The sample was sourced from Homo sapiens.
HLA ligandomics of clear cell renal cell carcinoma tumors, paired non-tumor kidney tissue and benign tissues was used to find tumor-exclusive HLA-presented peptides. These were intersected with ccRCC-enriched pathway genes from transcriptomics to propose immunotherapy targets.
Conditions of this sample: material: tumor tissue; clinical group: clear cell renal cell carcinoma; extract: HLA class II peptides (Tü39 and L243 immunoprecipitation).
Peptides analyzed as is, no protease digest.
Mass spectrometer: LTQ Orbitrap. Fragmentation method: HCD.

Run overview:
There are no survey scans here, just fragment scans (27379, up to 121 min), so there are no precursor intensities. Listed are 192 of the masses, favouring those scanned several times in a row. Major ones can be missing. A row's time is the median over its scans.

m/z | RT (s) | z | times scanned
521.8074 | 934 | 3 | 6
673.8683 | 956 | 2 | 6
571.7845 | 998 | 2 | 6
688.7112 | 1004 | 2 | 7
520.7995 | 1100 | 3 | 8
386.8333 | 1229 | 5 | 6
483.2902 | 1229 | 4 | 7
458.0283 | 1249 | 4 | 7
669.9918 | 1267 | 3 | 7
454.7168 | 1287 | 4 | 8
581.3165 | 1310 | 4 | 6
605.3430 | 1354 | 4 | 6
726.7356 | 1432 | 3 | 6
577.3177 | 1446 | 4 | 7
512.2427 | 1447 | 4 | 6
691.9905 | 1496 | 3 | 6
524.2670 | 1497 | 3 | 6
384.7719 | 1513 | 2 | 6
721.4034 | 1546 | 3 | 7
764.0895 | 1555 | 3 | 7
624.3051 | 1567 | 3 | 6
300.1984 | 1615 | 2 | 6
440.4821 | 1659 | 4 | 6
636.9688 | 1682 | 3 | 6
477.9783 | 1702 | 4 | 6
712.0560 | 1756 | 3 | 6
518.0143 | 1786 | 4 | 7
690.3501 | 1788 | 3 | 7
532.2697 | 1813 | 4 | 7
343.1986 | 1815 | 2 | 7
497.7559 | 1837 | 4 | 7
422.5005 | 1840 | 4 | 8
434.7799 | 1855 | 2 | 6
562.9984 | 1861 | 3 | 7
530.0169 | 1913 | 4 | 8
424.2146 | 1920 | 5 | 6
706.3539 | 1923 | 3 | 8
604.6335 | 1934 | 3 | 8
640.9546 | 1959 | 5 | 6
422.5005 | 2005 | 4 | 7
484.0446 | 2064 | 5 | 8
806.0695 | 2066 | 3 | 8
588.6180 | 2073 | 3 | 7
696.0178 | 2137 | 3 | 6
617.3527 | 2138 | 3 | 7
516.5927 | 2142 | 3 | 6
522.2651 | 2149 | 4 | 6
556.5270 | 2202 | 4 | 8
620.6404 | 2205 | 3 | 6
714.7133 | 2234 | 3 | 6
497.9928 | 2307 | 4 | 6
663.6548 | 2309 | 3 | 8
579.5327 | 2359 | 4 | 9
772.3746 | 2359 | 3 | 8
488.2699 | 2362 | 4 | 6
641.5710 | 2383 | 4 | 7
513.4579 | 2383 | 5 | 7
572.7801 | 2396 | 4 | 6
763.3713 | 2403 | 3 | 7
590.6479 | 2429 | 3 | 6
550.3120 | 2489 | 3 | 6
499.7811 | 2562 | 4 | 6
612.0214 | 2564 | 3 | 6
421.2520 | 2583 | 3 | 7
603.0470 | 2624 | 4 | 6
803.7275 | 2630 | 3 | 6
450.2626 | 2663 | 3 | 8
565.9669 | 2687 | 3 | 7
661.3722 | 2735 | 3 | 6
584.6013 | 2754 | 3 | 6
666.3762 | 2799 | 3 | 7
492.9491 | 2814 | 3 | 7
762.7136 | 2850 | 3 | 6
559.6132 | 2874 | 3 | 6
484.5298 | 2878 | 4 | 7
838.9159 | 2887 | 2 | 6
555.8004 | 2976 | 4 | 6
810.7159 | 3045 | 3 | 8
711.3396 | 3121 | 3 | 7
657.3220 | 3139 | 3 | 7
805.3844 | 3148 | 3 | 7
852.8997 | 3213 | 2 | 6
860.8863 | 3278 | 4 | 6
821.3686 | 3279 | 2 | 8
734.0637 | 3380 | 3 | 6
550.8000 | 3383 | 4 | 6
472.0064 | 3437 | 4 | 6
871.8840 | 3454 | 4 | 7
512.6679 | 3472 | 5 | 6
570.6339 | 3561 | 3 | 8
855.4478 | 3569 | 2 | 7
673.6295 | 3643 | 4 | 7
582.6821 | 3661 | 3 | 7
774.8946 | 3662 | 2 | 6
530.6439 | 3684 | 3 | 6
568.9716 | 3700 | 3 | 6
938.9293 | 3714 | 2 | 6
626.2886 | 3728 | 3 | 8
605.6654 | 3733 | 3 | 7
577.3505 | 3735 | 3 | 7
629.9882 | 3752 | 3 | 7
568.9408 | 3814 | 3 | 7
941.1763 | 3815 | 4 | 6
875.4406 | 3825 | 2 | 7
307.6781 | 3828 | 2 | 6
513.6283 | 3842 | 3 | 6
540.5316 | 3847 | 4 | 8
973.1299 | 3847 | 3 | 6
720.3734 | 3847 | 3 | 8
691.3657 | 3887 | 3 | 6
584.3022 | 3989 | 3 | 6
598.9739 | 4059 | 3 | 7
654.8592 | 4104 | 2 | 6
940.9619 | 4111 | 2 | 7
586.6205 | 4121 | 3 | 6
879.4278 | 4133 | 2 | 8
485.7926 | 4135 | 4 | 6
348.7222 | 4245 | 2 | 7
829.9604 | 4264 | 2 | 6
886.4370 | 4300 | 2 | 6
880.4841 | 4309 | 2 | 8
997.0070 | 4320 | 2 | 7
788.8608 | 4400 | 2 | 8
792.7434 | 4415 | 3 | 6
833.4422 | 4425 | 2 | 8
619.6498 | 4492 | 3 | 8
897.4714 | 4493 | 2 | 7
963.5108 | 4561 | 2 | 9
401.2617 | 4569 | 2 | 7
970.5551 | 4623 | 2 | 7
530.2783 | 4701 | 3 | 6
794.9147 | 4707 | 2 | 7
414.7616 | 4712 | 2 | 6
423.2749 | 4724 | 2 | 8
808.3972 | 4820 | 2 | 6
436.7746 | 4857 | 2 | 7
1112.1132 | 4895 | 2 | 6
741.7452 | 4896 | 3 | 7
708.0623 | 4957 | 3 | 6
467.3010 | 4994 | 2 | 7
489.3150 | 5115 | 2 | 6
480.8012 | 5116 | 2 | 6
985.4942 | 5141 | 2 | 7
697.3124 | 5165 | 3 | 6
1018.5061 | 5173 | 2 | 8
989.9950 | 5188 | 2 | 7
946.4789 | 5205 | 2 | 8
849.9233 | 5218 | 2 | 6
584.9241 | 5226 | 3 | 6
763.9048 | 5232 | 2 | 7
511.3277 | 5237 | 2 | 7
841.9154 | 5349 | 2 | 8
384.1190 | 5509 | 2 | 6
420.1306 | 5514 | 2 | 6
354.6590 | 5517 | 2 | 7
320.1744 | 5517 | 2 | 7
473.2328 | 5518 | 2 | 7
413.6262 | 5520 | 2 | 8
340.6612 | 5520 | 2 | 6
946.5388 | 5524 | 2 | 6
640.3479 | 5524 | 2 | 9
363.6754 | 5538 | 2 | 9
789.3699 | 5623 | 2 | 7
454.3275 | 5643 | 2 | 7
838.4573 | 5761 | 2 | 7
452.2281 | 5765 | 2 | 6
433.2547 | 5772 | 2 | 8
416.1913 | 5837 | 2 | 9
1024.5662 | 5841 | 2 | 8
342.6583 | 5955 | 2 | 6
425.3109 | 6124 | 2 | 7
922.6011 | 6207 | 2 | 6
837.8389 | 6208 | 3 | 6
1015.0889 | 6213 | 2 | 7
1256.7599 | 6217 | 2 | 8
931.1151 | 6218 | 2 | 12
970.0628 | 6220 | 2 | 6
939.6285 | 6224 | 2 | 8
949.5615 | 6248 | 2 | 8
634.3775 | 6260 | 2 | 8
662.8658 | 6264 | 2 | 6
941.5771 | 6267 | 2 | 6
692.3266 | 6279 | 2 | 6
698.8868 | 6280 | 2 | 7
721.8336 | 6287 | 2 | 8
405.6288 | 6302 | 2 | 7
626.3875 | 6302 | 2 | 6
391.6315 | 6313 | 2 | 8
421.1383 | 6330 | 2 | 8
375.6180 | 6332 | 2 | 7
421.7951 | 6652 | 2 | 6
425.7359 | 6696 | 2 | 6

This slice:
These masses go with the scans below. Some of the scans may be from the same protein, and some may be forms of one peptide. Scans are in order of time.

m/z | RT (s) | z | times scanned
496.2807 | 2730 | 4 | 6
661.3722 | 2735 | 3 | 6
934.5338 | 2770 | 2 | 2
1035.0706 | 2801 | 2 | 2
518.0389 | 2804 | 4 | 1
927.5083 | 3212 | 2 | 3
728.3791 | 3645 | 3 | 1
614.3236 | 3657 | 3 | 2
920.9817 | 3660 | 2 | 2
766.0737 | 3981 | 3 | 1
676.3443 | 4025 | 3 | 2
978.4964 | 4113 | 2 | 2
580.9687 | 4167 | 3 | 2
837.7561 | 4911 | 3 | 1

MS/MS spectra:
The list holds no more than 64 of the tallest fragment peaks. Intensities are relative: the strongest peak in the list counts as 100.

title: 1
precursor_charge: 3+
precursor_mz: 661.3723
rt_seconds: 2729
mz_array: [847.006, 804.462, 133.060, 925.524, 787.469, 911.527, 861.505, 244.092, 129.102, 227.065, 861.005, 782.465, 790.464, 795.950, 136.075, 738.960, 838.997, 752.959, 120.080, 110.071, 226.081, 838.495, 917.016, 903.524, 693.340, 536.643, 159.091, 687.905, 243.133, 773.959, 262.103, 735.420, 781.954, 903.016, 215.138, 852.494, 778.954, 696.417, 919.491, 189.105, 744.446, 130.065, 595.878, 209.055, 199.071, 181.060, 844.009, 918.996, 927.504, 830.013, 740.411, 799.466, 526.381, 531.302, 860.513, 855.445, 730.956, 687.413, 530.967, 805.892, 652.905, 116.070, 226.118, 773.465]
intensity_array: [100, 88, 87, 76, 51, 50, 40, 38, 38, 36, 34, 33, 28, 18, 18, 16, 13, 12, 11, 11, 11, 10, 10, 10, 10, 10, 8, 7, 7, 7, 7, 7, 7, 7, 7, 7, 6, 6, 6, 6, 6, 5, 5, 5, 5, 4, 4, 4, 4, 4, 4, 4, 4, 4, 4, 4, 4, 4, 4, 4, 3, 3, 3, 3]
Shortlist:
1) KKLRVFVYRNSLCIEN	99%
Matched peaks:
804.462	b(13)(2+)
133.060	y(1)
925.524	b(15)(2+)
861.505	b(14)(2+) M+1
244.092	y(2)-H2O
129.102	b(2)(2+)
861.005	b(14)(2+)
795.950	b(13)-NH3(2+)
136.075	immonium Y
752.959	b(12)(2+)
120.080	immonium F
917.016	b(15)-NH3(2+)
687.905	b(11)-NH3(2+)
243.133	int IE
262.103	y(2)
215.138	int IE-CO
852.494	b(14)-NH3(2+)
696.417	b(11)(2+)
919.491	y(15)-NH3(2+) M+1
744.446	b(12)-NH3(2+)
595.878	b(9)(2+)
918.996	y(15)-NH3(2+)
927.504	y(15)(2+)
526.381	b(4)
687.413	b(11)-H2O(2+)
652.905	b(10)(2+)

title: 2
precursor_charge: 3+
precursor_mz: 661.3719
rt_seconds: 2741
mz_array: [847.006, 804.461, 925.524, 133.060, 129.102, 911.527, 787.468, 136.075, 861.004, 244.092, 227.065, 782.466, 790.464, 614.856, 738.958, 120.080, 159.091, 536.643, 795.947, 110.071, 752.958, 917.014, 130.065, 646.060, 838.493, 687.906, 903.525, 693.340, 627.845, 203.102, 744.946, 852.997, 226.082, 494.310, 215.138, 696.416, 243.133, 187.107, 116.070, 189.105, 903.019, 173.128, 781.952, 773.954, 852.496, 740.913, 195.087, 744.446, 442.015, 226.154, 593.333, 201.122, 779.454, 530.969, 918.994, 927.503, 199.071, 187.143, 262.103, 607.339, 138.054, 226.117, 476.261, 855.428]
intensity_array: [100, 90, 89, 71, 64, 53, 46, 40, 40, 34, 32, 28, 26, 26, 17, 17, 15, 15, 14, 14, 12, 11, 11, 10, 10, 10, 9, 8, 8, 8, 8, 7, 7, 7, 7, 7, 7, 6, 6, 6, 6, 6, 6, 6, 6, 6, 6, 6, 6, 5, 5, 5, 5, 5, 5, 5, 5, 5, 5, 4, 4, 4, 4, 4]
Same precursor as scan 1 and at about the same time. Recurring here: that scan's b(11)(2+), b(12)(2+), b(13)(2+), b(14)(2+), b(15)(2+), y(1), y(2) and y(15)(2+).
Shortlist:
1) KKLRVFVYRNSLCIEN	90%
Matched peaks:
804.461	b(13)(2+)
925.524	b(15)(2+)
133.060	y(1)
129.102	b(2)(2+)
136.075	immonium Y
861.004	b(14)(2+)
244.092	y(2)-H2O
120.080	immonium F
795.947	b(13)-NH3(2+)
752.958	b(12)(2+)
917.014	b(15)-NH3(2+)
687.906	b(11)-NH3(2+)
744.946	b(12)-NH3(2+) M+1
852.997	b(14)-NH3(2+) M+1
215.138	int IE-CO
696.416	b(11)(2+)
243.133	int IE
173.128	int SL-CO
852.496	b(14)-NH3(2+)
744.446	b(12)-NH3(2+)
201.122	int SL
918.994	y(15)-NH3(2+)
927.503	y(15)(2+)
262.103	y(2)

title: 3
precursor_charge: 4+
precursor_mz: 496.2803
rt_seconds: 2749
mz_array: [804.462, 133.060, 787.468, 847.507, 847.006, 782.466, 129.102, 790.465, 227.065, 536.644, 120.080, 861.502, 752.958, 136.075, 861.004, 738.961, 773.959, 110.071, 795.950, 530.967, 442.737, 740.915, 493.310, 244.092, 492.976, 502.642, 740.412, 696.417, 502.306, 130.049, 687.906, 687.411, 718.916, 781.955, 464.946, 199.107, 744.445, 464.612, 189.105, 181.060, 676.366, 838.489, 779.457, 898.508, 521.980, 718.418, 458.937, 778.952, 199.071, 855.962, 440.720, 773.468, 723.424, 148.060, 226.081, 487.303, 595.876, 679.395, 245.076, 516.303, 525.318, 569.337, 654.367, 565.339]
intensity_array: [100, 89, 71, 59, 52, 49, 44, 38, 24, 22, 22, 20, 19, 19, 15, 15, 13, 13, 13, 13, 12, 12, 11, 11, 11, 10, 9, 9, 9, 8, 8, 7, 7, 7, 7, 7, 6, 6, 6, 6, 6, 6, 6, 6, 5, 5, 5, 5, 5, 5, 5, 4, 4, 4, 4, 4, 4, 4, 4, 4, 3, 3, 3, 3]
The same neutral mass as scan 2, at another charge and at about the same time. The peaks in common include scan 2's b(2)(2+), b(11)(2+), b(12)(2+), b(13)(2+), b(14)(2+) and y(1).
Shortlist:
1) KKLRVFVYRNSLCIEN	90%
Matched peaks:
804.462	b(13)(2+)
133.060	y(1)
129.102	b(2)(2+)
536.644	b(13)(3+)
120.080	immonium F
861.502	b(14)(2+) M+1
752.958	b(12)(2+)
136.075	immonium Y
861.004	b(14)(2+)
795.950	b(13)-NH3(2+)
244.092	y(2)-H2O
502.642	b(12)(3+) M+1
696.417	b(11)(2+)
502.306	b(12)(3+)
687.906	b(11)-NH3(2+)
687.411	b(11)-H2O(2+)
464.946	b(11)(3+) M+1
744.445	b(12)-NH3(2+)
464.612	b(11)(3+)
595.876	b(9)(2+)
245.076	y(2)-NH3

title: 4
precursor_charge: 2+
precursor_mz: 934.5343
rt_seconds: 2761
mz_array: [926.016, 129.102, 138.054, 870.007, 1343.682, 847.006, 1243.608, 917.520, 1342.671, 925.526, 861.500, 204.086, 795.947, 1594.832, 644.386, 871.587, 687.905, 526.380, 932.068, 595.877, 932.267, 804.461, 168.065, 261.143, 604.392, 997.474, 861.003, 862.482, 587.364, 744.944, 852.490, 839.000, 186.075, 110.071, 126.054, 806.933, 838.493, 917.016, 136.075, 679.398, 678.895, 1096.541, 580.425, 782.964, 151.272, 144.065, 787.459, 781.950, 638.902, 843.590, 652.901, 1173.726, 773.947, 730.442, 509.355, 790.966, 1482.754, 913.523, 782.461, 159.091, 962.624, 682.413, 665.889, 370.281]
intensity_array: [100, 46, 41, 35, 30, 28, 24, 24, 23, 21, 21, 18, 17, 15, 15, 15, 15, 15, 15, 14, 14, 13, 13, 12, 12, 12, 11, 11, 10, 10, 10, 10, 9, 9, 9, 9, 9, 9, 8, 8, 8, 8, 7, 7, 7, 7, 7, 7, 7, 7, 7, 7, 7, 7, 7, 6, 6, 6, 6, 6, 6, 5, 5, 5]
Compared with scan 3, this peptide measures about 114.04 Da lighter. Recurring here: that scan's b(9)(2+), b(13)(2+) and b(14)(2+).
Shortlist:
1) KKLRVFVYRNSLCIE	99%
Matched peaks:
926.016	p-NH3(2+)
1343.682	y(11) M+1
1243.608	y(10)
1342.671	y(11)
925.526	p-H2O(2+)
861.500	b(14)(2+) M+1
795.947	b(13)-NH3(2+)
1594.832	y(13)-NH3
644.386	b(10)-NH3(2+)
871.587	b(7)
687.905	b(11)-NH3(2+)
526.380	b(4)
595.877	b(9)(2+)
804.461	b(13)(2+)
261.143	y(2)
997.474	y(8)
861.003	b(14)(2+)
587.364	b(9)-NH3(2+)
852.490	b(14)-NH3(2+)
136.075	immonium Y
1096.541	y(9)
843.590	a(7)
652.901	b(10)(2+)
1173.726	b(9)-NH3
509.355	b(4)-NH3
370.281	b(3)

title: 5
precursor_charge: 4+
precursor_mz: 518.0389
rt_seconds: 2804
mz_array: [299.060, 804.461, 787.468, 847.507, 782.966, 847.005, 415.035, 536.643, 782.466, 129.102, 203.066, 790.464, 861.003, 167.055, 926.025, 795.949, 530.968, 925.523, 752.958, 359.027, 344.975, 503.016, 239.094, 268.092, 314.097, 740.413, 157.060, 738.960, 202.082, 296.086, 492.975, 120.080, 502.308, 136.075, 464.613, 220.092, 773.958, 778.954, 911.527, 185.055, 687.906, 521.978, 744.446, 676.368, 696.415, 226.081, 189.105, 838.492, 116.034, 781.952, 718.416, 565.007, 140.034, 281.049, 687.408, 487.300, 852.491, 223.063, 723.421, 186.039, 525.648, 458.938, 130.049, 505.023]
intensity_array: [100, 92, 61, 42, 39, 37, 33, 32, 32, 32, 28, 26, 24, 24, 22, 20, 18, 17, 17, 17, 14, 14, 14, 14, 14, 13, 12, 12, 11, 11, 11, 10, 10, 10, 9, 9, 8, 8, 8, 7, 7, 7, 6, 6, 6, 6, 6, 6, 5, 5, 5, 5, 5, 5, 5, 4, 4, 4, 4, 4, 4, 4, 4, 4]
Relative to scan 1, the neutral mass is about 87.03 Da heavier. Recurring here: that scan's b(2)(2+), b(11)(2+), b(12)(2+), b(13)(2+), b(14)(2+) and b(15)(2+). Shifted by that mass: that scan's y(1) to 220.092 (y(2) here).
Shortlist:
1) KKLRVFVYRNSLCIENS	90%
Matched peaks:
804.461	b(13)(2+)
536.643	b(13)(3+)
129.102	b(2)(2+)
203.066	y(2)-NH3
861.003	b(14)(2+)
926.025	b(15)(2+) M+1
795.949	b(13)-NH3(2+)
925.523	b(15)(2+)
752.958	b(12)(2+)
202.082	y(2)-H2O
120.080	immonium F
502.308	b(12)(3+)
136.075	immonium Y
464.613	b(11)(3+)
220.092	y(2)
687.906	b(11)-NH3(2+)
744.446	b(12)-NH3(2+)
696.415	b(11)(2+)
687.408	b(11)-H2O(2+)
852.491	b(14)-NH3(2+)

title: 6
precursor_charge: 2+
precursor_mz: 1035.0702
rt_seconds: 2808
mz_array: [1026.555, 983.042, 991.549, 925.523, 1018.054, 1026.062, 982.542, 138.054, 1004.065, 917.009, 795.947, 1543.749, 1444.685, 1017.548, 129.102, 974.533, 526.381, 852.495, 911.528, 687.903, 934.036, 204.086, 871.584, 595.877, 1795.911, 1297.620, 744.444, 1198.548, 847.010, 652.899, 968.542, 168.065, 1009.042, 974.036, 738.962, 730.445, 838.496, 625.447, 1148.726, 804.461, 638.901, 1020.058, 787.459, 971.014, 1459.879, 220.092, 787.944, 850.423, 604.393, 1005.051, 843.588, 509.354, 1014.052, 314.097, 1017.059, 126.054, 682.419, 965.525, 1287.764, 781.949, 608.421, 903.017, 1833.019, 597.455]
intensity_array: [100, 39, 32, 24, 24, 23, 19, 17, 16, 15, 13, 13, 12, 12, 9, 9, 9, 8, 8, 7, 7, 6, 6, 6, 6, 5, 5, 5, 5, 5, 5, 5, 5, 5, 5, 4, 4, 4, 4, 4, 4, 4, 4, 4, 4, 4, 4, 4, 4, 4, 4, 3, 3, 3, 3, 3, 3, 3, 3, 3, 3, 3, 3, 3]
Same neutral mass as scan 5, in a different charge state and at about the same time. Shared peaks include that scan's b(13)(2+), b(15)(2+) and y(2).
Shortlist:
1) KKLRVFVYRNSLCIENS	99%
Matched peaks:
1026.555	p-NH3(2+)
983.042	b(16)(2+) M+1
925.523	b(15)(2+)
1026.062	p-H2O(2+)
982.542	b(16)(2+)
917.009	b(15)-NH3(2+)
795.947	b(13)-NH3(2+)
1543.749	y(13)
1444.685	y(12)
974.533	b(16)-NH3(2+) M+1
526.381	b(4)
852.495	b(14)-NH3(2+)
687.903	b(11)-NH3(2+)
871.584	b(7)
595.877	b(9)(2+)
1795.911	y(15)-NH3
1297.620	y(11)
744.444	b(12)-NH3(2+)
1198.548	y(10)
652.899	b(10)(2+)
974.036	b(16)-NH3(2+)
625.447	b(5)
804.461	b(13)(2+)
971.014	y(16)(2+)
220.092	y(2)
850.423	y(14)(2+)
843.588	a(7)
509.354	b(4)-NH3
1287.764	b(10)-NH3
608.421	b(5)-NH3
1833.019	b(15)-NH3
597.455	a(5)

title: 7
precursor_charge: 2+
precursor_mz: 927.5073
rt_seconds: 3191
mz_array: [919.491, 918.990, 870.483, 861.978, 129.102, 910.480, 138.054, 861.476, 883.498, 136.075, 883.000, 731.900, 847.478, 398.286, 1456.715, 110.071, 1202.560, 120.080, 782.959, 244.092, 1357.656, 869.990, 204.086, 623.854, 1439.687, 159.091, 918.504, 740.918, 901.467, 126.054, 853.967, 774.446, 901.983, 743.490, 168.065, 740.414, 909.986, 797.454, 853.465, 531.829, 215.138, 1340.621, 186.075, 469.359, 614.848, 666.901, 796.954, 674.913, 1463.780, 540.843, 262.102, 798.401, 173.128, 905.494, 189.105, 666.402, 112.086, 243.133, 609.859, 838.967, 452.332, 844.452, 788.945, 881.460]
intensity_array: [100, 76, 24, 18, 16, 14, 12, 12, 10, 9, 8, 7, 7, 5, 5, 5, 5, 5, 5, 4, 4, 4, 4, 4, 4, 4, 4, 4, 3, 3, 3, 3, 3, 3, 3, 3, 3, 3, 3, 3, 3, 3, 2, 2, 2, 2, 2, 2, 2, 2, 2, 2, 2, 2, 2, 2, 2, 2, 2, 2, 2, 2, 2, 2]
Against scan 3, the neutral mass is about 128.09 Da lighter. Moved by the same mass, divided by the ion's charge: scan 3's b(9)(2+) to 531.829 (b(8)(2+) here), b(13)(2+) to 740.414 (b(12)(2+) here), b(14)(2+) to 796.954 (b(13)(2+) here).
Shortlist:
1) KLRVFVYRNSLCIEN	99%
Matched peaks:
919.491	p-NH3(2+) M+1
918.990	p-NH3(2+)
861.978	b(14)(2+) M+1
861.476	b(14)(2+)
136.075	immonium Y
731.900	b(12)-NH3(2+)
398.286	b(3)
1456.715	y(12)
120.080	immonium F
244.092	y(2)-H2O
1357.656	y(11)
623.854	b(10)-NH3(2+)
1439.687	y(12)-NH3
918.504	p-H2O(2+)
740.918	b(12)(2+) M+1
743.490	b(6)
740.414	b(12)(2+)
797.454	b(13)(2+) M+1
531.829	b(8)(2+)
1340.621	y(11)-NH3
796.954	b(13)(2+)
262.102	y(2)
798.401	y(13)-NH3(2+)
112.086	immonium R-NH3

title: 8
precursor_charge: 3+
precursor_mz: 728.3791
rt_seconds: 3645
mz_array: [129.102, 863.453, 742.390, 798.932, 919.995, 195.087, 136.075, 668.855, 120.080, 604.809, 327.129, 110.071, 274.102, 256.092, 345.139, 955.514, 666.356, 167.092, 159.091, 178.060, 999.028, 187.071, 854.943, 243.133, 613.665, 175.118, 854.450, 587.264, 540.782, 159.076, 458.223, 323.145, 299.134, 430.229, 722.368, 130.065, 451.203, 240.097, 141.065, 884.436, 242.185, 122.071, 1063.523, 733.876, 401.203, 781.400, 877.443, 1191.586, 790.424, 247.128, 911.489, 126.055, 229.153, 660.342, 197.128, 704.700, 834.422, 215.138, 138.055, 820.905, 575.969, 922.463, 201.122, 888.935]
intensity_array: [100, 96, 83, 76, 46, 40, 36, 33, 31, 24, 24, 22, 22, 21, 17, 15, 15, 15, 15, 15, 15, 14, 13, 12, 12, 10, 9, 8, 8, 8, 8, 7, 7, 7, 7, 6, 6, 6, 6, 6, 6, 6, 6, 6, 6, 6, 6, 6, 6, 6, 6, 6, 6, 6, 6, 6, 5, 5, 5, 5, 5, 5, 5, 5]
Shortlist:
1) ADSALEIFKQASAFSRASQR	99%
Matched peaks:
863.453	y(15)(2+)
742.390	y(13)(2+)
798.932	y(14)(2+)
919.995	y(16)(2+)
668.855	y(12)(2+)
120.080	immonium F
604.809	y(11)(2+)
327.129	b(4)-H2O
274.102	b(3)
256.092	b(3)-H2O
345.139	b(4)
955.514	y(17)(2+)
666.356	y(18)(3+)
999.028	y(18)(2+)
187.071	b(2)
854.943	y(15)-NH3(2+)
243.133	int LE
175.118	y(1)
854.450	y(15)-H2O(2+)
587.264	b(6)
540.782	y(10)(2+)
159.076	a(2)
458.223	b(5)
430.229	a(5)
722.368	p-H2O(3+)
1063.523	y(10)-NH3
733.876	y(13)-NH3(2+)
401.203	int SALE
1191.586	y(11)-NH3
790.424	y(14)-NH3(2+)
911.489	y(16)-NH3(2+)
660.342	y(12)-NH3(2+)
704.700	y(19)(3+)
834.422	y(7)-NH3
215.138	int LE-CO

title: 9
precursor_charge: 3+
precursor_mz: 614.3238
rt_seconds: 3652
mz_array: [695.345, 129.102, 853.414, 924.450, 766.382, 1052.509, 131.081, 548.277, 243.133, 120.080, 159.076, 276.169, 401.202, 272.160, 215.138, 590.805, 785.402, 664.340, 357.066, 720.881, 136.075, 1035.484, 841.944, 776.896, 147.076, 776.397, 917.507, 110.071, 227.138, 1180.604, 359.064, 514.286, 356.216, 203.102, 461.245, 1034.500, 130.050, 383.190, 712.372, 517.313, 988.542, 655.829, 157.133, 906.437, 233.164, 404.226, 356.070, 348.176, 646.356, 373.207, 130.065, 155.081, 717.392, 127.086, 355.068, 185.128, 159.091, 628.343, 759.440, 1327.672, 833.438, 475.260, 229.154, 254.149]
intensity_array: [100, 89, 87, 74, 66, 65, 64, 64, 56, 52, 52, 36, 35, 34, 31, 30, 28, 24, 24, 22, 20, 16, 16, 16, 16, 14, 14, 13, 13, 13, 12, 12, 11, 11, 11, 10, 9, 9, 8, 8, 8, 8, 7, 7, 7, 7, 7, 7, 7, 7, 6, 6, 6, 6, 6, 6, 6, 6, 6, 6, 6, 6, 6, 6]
Shortlist:
1) SALEIFKQASAFSRASQ	99%
Matched peaks:
695.345	y(6)
853.414	y(8)
924.450	y(9)
766.382	y(7)
1052.509	y(10)
131.081	a(2)
548.277	y(5)
243.133	int LE
120.080	immonium F
159.076	b(2)
276.169	int FK
401.202	b(4)
272.160	b(3)
215.138	int LE-CO
590.805	y(11)(2+)
785.402	y(14)(2+)
664.340	y(12)(2+)
720.881	y(13)(2+)
1035.484	y(10)-NH3
841.944	y(15)(2+)
776.896	y(14)-NH3(2+)
147.076	y(1)
776.397	y(14)-H2O(2+)
917.507	b(8)
1180.604	y(11)
514.286	b(5)
356.216	int LEI
461.245	y(4)
1034.500	y(10)-H2O
130.050	y(1)-NH3
383.190	b(4)-H2O
712.372	y(13)-NH3(2+)
517.313	int IFKQ
988.542	b(9)
655.829	y(12)-NH3(2+)
157.133	int AL-CO
906.437	y(9)-H2O
404.226	int FKQ
348.176	y(6)(2+)
373.207	a(4)
185.128	int AL
1327.672	y(12)
833.438	y(15)-NH3(2+)
254.149	b(3)-H2O

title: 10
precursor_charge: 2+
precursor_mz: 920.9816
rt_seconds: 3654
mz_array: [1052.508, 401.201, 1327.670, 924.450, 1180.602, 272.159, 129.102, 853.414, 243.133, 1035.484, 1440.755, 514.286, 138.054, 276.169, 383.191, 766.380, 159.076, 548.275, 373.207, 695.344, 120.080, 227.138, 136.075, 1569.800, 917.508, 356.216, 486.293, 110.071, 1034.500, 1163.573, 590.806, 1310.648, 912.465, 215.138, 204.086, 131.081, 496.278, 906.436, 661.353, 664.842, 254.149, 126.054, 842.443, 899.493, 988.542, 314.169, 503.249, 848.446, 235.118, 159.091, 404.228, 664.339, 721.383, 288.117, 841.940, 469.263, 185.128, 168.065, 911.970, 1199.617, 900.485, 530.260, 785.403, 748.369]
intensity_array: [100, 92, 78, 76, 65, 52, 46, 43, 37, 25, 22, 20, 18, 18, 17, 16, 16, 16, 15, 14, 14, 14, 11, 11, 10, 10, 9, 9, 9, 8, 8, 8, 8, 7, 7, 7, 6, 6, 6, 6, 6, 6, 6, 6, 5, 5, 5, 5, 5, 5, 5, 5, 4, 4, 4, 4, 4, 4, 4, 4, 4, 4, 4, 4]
Same neutral mass as scan 9, at another charge and at about the same time. The peaks in common include that scan's y(9), y(10), y(11), y(11)(2+), y(12), y(12)(2+), y(14)(2+) and y(15)(2+).
Shortlist:
1) SALEIFKQASAFSRASQ	99%
Matched peaks:
1052.508	y(10)
401.201	b(4)
1327.670	y(12)
924.450	y(9)
1180.602	y(11)
272.159	b(3)
853.414	y(8)
243.133	int LE
1035.484	y(10)-NH3
1440.755	y(13)
514.286	b(5)
276.169	int FK
383.191	b(4)-H2O
766.380	y(7)
159.076	b(2)
548.275	y(5)
373.207	a(4)
695.344	y(6)
120.080	immonium F
1569.800	y(14)
917.508	b(8)
356.216	int LEI
486.293	a(5)
1034.500	y(10)-H2O
1163.573	y(11)-NH3
590.806	y(11)(2+)
1310.648	y(12)-NH3
912.465	p-NH3(2+)
215.138	int LE-CO
131.081	a(2)
496.278	b(5)-H2O
906.436	y(9)-H2O
661.353	b(6)
664.842	y(12)(2+) M+1
254.149	b(3)-H2O
842.443	y(15)(2+) M+1
899.493	b(8)-H2O
988.542	b(9)
314.169	int ALE
404.228	int FKQ
664.339	y(12)(2+)
288.117	y(3)-NH3
841.940	y(15)(2+)
185.128	int AL
911.970	p-H2O(2+)
900.485	b(8)-NH3
785.403	y(14)(2+)
748.369	y(7)-H2O

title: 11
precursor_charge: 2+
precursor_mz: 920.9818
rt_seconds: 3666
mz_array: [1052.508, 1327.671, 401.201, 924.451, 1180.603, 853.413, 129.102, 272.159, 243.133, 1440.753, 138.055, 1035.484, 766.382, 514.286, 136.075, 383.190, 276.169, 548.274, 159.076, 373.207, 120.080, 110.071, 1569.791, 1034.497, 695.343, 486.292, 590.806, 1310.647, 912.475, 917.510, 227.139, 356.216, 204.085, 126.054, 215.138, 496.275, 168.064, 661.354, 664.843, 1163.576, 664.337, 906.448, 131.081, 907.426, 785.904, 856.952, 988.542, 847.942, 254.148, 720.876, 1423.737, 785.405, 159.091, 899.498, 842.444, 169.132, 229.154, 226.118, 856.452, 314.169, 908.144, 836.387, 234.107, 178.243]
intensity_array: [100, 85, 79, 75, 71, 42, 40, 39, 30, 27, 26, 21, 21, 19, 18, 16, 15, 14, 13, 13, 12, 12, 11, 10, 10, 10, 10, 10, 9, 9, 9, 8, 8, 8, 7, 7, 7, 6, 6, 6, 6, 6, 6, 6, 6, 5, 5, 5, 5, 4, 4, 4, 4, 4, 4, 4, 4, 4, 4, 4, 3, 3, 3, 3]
Same precursor as scan 10 and at about the same time. Recurring here: that scan's y(10), y(11), y(11)(2+), y(12), y(12)(2+), y(13), y(14) and y(14)(2+).
Shortlist:
1) SALEIFKQASAFSRASQ	99%
Matched peaks:
1052.508	y(10)
1327.671	y(12)
401.201	b(4)
924.451	y(9)
1180.603	y(11)
853.413	y(8)
272.159	b(3)
243.133	int LE
1440.753	y(13)
1035.484	y(10)-NH3
766.382	y(7)
514.286	b(5)
383.190	b(4)-H2O
276.169	int FK
548.274	y(5)
159.076	b(2)
373.207	a(4)
120.080	immonium F
1569.791	y(14)
1034.497	y(10)-H2O
695.343	y(6)
486.292	a(5)
590.806	y(11)(2+)
1310.647	y(12)-NH3
917.510	b(8)
356.216	int LEI
215.138	int LE-CO
496.275	b(5)-H2O
661.354	b(6)
664.843	y(12)(2+) M+1
1163.576	y(11)-NH3
664.337	y(12)(2+)
906.448	y(9)-H2O
131.081	a(2)
907.426	y(9)-NH3
785.904	y(14)(2+) M+1
988.542	b(9)
847.942	b(16)(2+)
254.148	b(3)-H2O
720.876	y(13)(2+)
1423.737	y(13)-NH3
785.405	y(14)(2+)
899.498	b(8)-H2O
314.169	int ALE
836.387	y(8)-NH3
234.107	y(2)

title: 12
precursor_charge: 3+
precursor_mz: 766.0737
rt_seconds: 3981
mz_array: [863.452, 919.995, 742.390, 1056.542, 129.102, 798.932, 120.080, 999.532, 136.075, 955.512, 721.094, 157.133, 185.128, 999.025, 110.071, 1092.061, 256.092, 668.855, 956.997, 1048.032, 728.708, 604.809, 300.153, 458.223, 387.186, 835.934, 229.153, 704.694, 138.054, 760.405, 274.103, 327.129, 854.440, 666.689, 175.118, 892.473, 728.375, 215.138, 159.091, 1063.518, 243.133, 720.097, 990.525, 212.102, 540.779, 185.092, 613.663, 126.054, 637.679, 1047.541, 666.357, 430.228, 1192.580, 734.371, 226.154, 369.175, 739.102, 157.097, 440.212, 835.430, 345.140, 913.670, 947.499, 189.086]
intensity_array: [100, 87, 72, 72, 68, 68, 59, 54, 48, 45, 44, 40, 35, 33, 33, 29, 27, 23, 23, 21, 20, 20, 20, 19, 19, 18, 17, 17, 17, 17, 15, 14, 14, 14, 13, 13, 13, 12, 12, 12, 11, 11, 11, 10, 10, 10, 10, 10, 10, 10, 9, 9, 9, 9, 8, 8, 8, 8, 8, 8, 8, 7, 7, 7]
Compared with scan 8, this peptide measures about 113.08 Da heavier. The peaks in common include scan 8's y(13)(2+), y(14)(2+), y(15)(2+), y(16)(2+), y(17)(2+), y(18)(2+), y(18)(3+) and y(19)(3+). Moved by the same mass: scan 8's b(2) to 300.153 (b(3) here), b(3) to 387.186 (b(4) here), b(4) to 458.223 (b(5) here).
Shortlist:
1) LADSALEIFKQASAFSRASQR	99%
Matched peaks:
863.452	y(15)(2+)
919.995	y(16)(2+)
742.390	y(13)(2+)
1056.542	y(19)(2+)
798.932	y(14)(2+)
120.080	immonium F
999.532	y(18)(2+) M+1
955.512	y(17)(2+)
157.133	a(2)
185.128	b(2)
999.025	y(18)(2+)
1092.061	y(20)(2+)
256.092	int ADS-H2O
668.855	y(12)(2+)
1048.032	y(19)-NH3(2+)
728.708	y(20)(3+) M+1
604.809	y(11)(2+)
300.153	b(3)
458.223	b(5)
387.186	b(4)
704.694	y(19)(3+)
274.103	int ADS
854.440	y(15)-H2O(2+)
666.689	y(18)(3+) M+1
175.118	y(1)
728.375	y(20)(3+)
215.138	int LE-CO
1063.518	y(10)-NH3
243.133	int LE
540.779	y(10)(2+)
1047.541	y(19)-H2O(2+)
666.357	y(18)(3+)
430.228	a(5)
369.175	b(4)-H2O
440.212	b(5)-H2O
345.140	int ADSA

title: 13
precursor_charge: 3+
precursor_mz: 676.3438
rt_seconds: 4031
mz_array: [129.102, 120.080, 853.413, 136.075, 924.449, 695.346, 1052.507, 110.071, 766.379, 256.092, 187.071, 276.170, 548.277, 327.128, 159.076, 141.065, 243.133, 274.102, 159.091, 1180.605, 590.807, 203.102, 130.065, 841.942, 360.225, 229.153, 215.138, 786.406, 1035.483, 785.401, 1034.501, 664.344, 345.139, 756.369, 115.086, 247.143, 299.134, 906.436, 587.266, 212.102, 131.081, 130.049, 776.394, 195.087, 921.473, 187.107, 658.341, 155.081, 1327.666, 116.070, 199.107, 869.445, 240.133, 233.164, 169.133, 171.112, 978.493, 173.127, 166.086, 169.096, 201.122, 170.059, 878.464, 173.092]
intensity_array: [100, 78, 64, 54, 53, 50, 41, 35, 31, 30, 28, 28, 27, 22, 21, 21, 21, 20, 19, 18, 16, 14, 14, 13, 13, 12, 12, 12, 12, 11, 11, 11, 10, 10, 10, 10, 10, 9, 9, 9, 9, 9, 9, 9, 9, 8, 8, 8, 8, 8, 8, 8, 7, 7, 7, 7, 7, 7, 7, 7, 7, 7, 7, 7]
Compared with scan 8, the neutral mass is about 156.11 Da lighter. The peaks in common include that scan's b(2), b(3), b(4) and b(6). Shifted by that mass, divided by the ion's charge: scan 8's y(12)(2+) to 590.807 (y(11)(2+) here), y(13)(2+) to 664.344 (y(12)(2+) here), y(15)(2+) to 785.401 (y(14)(2+) here), y(16)(2+) to 841.942 (y(15)(2+) here).
Shortlist:
1) ADSALEIFKQASAFSRASQ	99%
Matched peaks:
120.080	immonium F
853.413	y(8)
924.449	y(9)
695.346	y(6)
1052.507	y(10)
766.379	y(7)
256.092	b(3)-H2O
187.071	b(2)
276.170	int FK
548.277	y(5)
327.128	b(4)-H2O
159.076	a(2)
243.133	int LE
274.102	b(3)
1180.605	y(11)
590.807	y(11)(2+)
841.942	y(15)(2+)
215.138	int LE-CO
1035.483	y(10)-NH3
785.401	y(14)(2+)
1034.501	y(10)-H2O
664.344	y(12)(2+)
345.139	b(4)
906.436	y(9)-H2O
587.266	b(6)
130.049	y(1)-NH3
776.394	y(14)-H2O(2+)
1327.666	y(12)
978.493	y(18)(2+)

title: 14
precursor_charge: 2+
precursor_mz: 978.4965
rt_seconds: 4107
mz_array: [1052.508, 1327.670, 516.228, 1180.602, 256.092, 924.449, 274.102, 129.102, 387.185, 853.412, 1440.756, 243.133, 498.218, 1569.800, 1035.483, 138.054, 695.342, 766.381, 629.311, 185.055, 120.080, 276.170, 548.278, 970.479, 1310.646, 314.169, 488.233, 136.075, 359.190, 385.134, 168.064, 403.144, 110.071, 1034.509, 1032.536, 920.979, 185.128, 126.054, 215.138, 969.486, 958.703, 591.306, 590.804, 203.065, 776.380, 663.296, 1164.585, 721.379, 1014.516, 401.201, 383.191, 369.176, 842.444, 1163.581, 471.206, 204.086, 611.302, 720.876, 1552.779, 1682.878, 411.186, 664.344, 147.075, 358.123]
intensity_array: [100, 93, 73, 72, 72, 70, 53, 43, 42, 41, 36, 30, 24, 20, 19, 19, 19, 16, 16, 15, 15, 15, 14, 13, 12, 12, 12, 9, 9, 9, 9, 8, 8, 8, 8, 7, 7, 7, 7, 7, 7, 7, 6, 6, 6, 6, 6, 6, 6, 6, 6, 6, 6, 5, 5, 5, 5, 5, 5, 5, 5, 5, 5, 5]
Relative to scan 13, the neutral mass is about 71.03 Da lighter. The peaks in common include scan 13's y(7), y(8), y(9), y(10), y(11), y(11)(2+), y(12) and y(12)(2+). Moved by the same mass: that scan's b(3) to 203.065 (b(2) here), b(4) to 274.102 (b(3) here), b(6) to 516.228 (b(5) here).
Shortlist:
1) DSALEIFKQASAFSRASQ	99%
Matched peaks:
1052.508	y(10)
1327.670	y(12)
516.228	b(5)
1180.602	y(11)
256.092	b(3)-H2O
924.449	y(9)
274.102	b(3)
387.185	b(4)
853.412	y(8)
1440.756	y(13)
243.133	int LE
498.218	b(5)-H2O
1569.800	y(14)
1035.483	y(10)-NH3
695.342	y(6)
766.381	y(7)
629.311	b(6)
185.055	b(2)-H2O
120.080	immonium F
276.170	int FK
548.278	y(5)
1310.646	y(12)-NH3
314.169	int ALE
488.233	a(5)
359.190	a(4)
1032.536	b(9)
920.979	y(17)(2+)
185.128	int AL
215.138	int LE-CO
969.486	p-H2O(2+)
591.306	y(11)(2+) M+1
590.804	y(11)(2+)
203.065	b(2)
776.380	b(7)
1164.585	y(11)-NH3 M+1
721.379	y(13)(2+) M+1
1014.516	b(9)-H2O
401.201	int SALE
369.176	b(4)-H2O
1163.581	y(11)-NH3
611.302	b(6)-H2O
720.876	y(13)(2+)
1552.779	y(14)-NH3
1682.878	y(15)
664.344	y(12)(2+)
147.075	y(1)

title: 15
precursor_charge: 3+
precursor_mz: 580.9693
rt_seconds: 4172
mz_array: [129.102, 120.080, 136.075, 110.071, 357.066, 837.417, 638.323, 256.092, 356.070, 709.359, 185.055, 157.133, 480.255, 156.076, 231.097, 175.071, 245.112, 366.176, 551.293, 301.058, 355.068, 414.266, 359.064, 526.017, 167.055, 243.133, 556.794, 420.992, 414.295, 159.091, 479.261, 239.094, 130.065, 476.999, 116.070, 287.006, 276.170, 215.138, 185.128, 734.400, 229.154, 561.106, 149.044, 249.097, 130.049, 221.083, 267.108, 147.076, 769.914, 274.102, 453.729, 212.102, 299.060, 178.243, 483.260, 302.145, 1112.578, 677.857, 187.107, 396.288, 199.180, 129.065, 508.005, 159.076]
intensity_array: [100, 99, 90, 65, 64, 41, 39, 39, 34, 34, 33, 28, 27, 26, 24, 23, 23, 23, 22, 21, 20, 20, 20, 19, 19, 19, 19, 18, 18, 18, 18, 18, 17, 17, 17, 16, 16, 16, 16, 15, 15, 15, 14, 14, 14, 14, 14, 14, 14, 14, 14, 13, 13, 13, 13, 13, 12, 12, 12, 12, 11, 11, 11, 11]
Compared with scan 14, this peptide measures about 215.09 Da lighter. Recurring here: scan 14's b(3). Moved by the same mass: scan 14's y(6) to 480.255 (y(4) here), y(7) to 551.293 (y(5) here), y(8) to 638.323 (y(6) here), y(9) to 709.359 (y(7) here), y(10) to 837.417 (y(8) here).
Shortlist:
1) DSALEIFKQASAFSRA	99%
Matched peaks:
120.080	immonium F
837.417	y(8)
638.323	y(6)
256.092	b(3)-H2O
709.359	y(7)
185.055	b(2)-H2O
480.255	y(4)
175.071	a(2)
551.293	y(5)
556.794	y(10)(2+)
734.400	y(13)(2+)
769.914	y(14)(2+)
274.102	b(3)
483.260	y(9)(2+)
1112.578	y(10)
677.857	y(12)(2+)

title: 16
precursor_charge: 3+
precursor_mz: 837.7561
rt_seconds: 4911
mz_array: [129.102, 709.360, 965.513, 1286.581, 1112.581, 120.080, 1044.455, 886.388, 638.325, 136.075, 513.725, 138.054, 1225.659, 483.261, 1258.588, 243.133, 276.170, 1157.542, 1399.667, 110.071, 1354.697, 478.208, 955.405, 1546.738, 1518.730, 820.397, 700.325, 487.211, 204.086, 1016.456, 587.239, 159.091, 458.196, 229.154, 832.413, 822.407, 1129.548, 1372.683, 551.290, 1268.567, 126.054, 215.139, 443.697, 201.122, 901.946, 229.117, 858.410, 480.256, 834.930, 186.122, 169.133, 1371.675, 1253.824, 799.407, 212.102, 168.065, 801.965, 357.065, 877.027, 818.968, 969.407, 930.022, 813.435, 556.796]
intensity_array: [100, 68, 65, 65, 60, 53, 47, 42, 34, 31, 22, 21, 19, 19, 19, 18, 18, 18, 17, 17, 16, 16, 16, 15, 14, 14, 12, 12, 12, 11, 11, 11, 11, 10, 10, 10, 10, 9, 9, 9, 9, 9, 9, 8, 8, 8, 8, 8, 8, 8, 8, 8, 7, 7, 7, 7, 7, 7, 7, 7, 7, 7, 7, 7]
Relative to scan 15, the neutral mass is about 770.36 Da heavier. The peaks in common include scan 15's y(4), y(5), y(6), y(7), y(9)(2+), y(10) and y(10)(2+). Shifted by that mass: that scan's b(3) to 1044.455 (b(10) here).
Shortlist:
1) ERGDELADSALEIFKQASAFSRA	99%
Matched peaks:
709.360	y(7)
965.513	y(9)
1286.581	b(12)
1112.581	y(10)
120.080	immonium F
1044.455	b(10)
886.388	b(8)
638.325	y(6)
513.725	b(10)-H2O(2+)
1225.659	y(11)
483.261	y(9)(2+)
1258.588	a(12)
243.133	int EL
276.170	int FK
1157.542	b(11)
1399.667	b(13)
1354.697	y(12)
478.208	b(9)-H2O(2+)
955.405	b(9)-H2O
1546.738	b(14)
1518.730	a(14)
820.397	y(8)-NH3
700.325	b(6)
487.211	b(9)(2+)
1016.456	a(10)
587.239	b(5)
458.196	b(4)
1129.548	a(11)
1372.683	a(13) M+1
551.290	y(5)
1268.567	b(12)-H2O
215.139	int EL-CO
443.697	b(8)(2+)
901.946	b(16)(2+)
480.256	y(4)
1371.675	a(13)
813.435	y(15)(2+)
556.796	y(10)(2+)

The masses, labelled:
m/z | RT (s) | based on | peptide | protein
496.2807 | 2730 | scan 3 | KKLRVFVYRNSLCIEN | TGFBI
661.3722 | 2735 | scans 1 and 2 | KKLRVFVYRNSLCIEN | TGFBI
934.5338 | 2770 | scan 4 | KKLRVFVYRNSLCIE | TGFBI
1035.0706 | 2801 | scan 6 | KKLRVFVYRNSLCIENS | TGFBI
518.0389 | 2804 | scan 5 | KKLRVFVYRNSLCIENS | TGFBI
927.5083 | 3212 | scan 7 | KLRVFVYRNSLCIEN | TGFBI
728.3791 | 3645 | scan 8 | ADSALEIFKQASAFSRASQR | TGFBI
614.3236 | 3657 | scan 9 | SALEIFKQASAFSRASQ | TGFBI
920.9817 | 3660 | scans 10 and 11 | SALEIFKQASAFSRASQ | TGFBI
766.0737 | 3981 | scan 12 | LADSALEIFKQASAFSRASQR | TGFBI
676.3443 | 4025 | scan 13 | ADSALEIFKQASAFSRASQ | TGFBI
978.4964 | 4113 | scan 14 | DSALEIFKQASAFSRASQ | TGFBI
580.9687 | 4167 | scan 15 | DSALEIFKQASAFSRA | TGFBI
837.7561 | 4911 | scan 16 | ERGDELADSALEIFKQASAFSRA | TGFBI

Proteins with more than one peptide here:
- Scans 1, 2, 3, 4, 5, 6, 7, 8, 9, 10, 11, 12, 13, 14, 15 and 16: 11 peptides of Transforming growth factor-beta-induced protein ig-h3 (TGFBI, Q15582). These scans cover residues 461-477 and 641-666 of its 683 residues.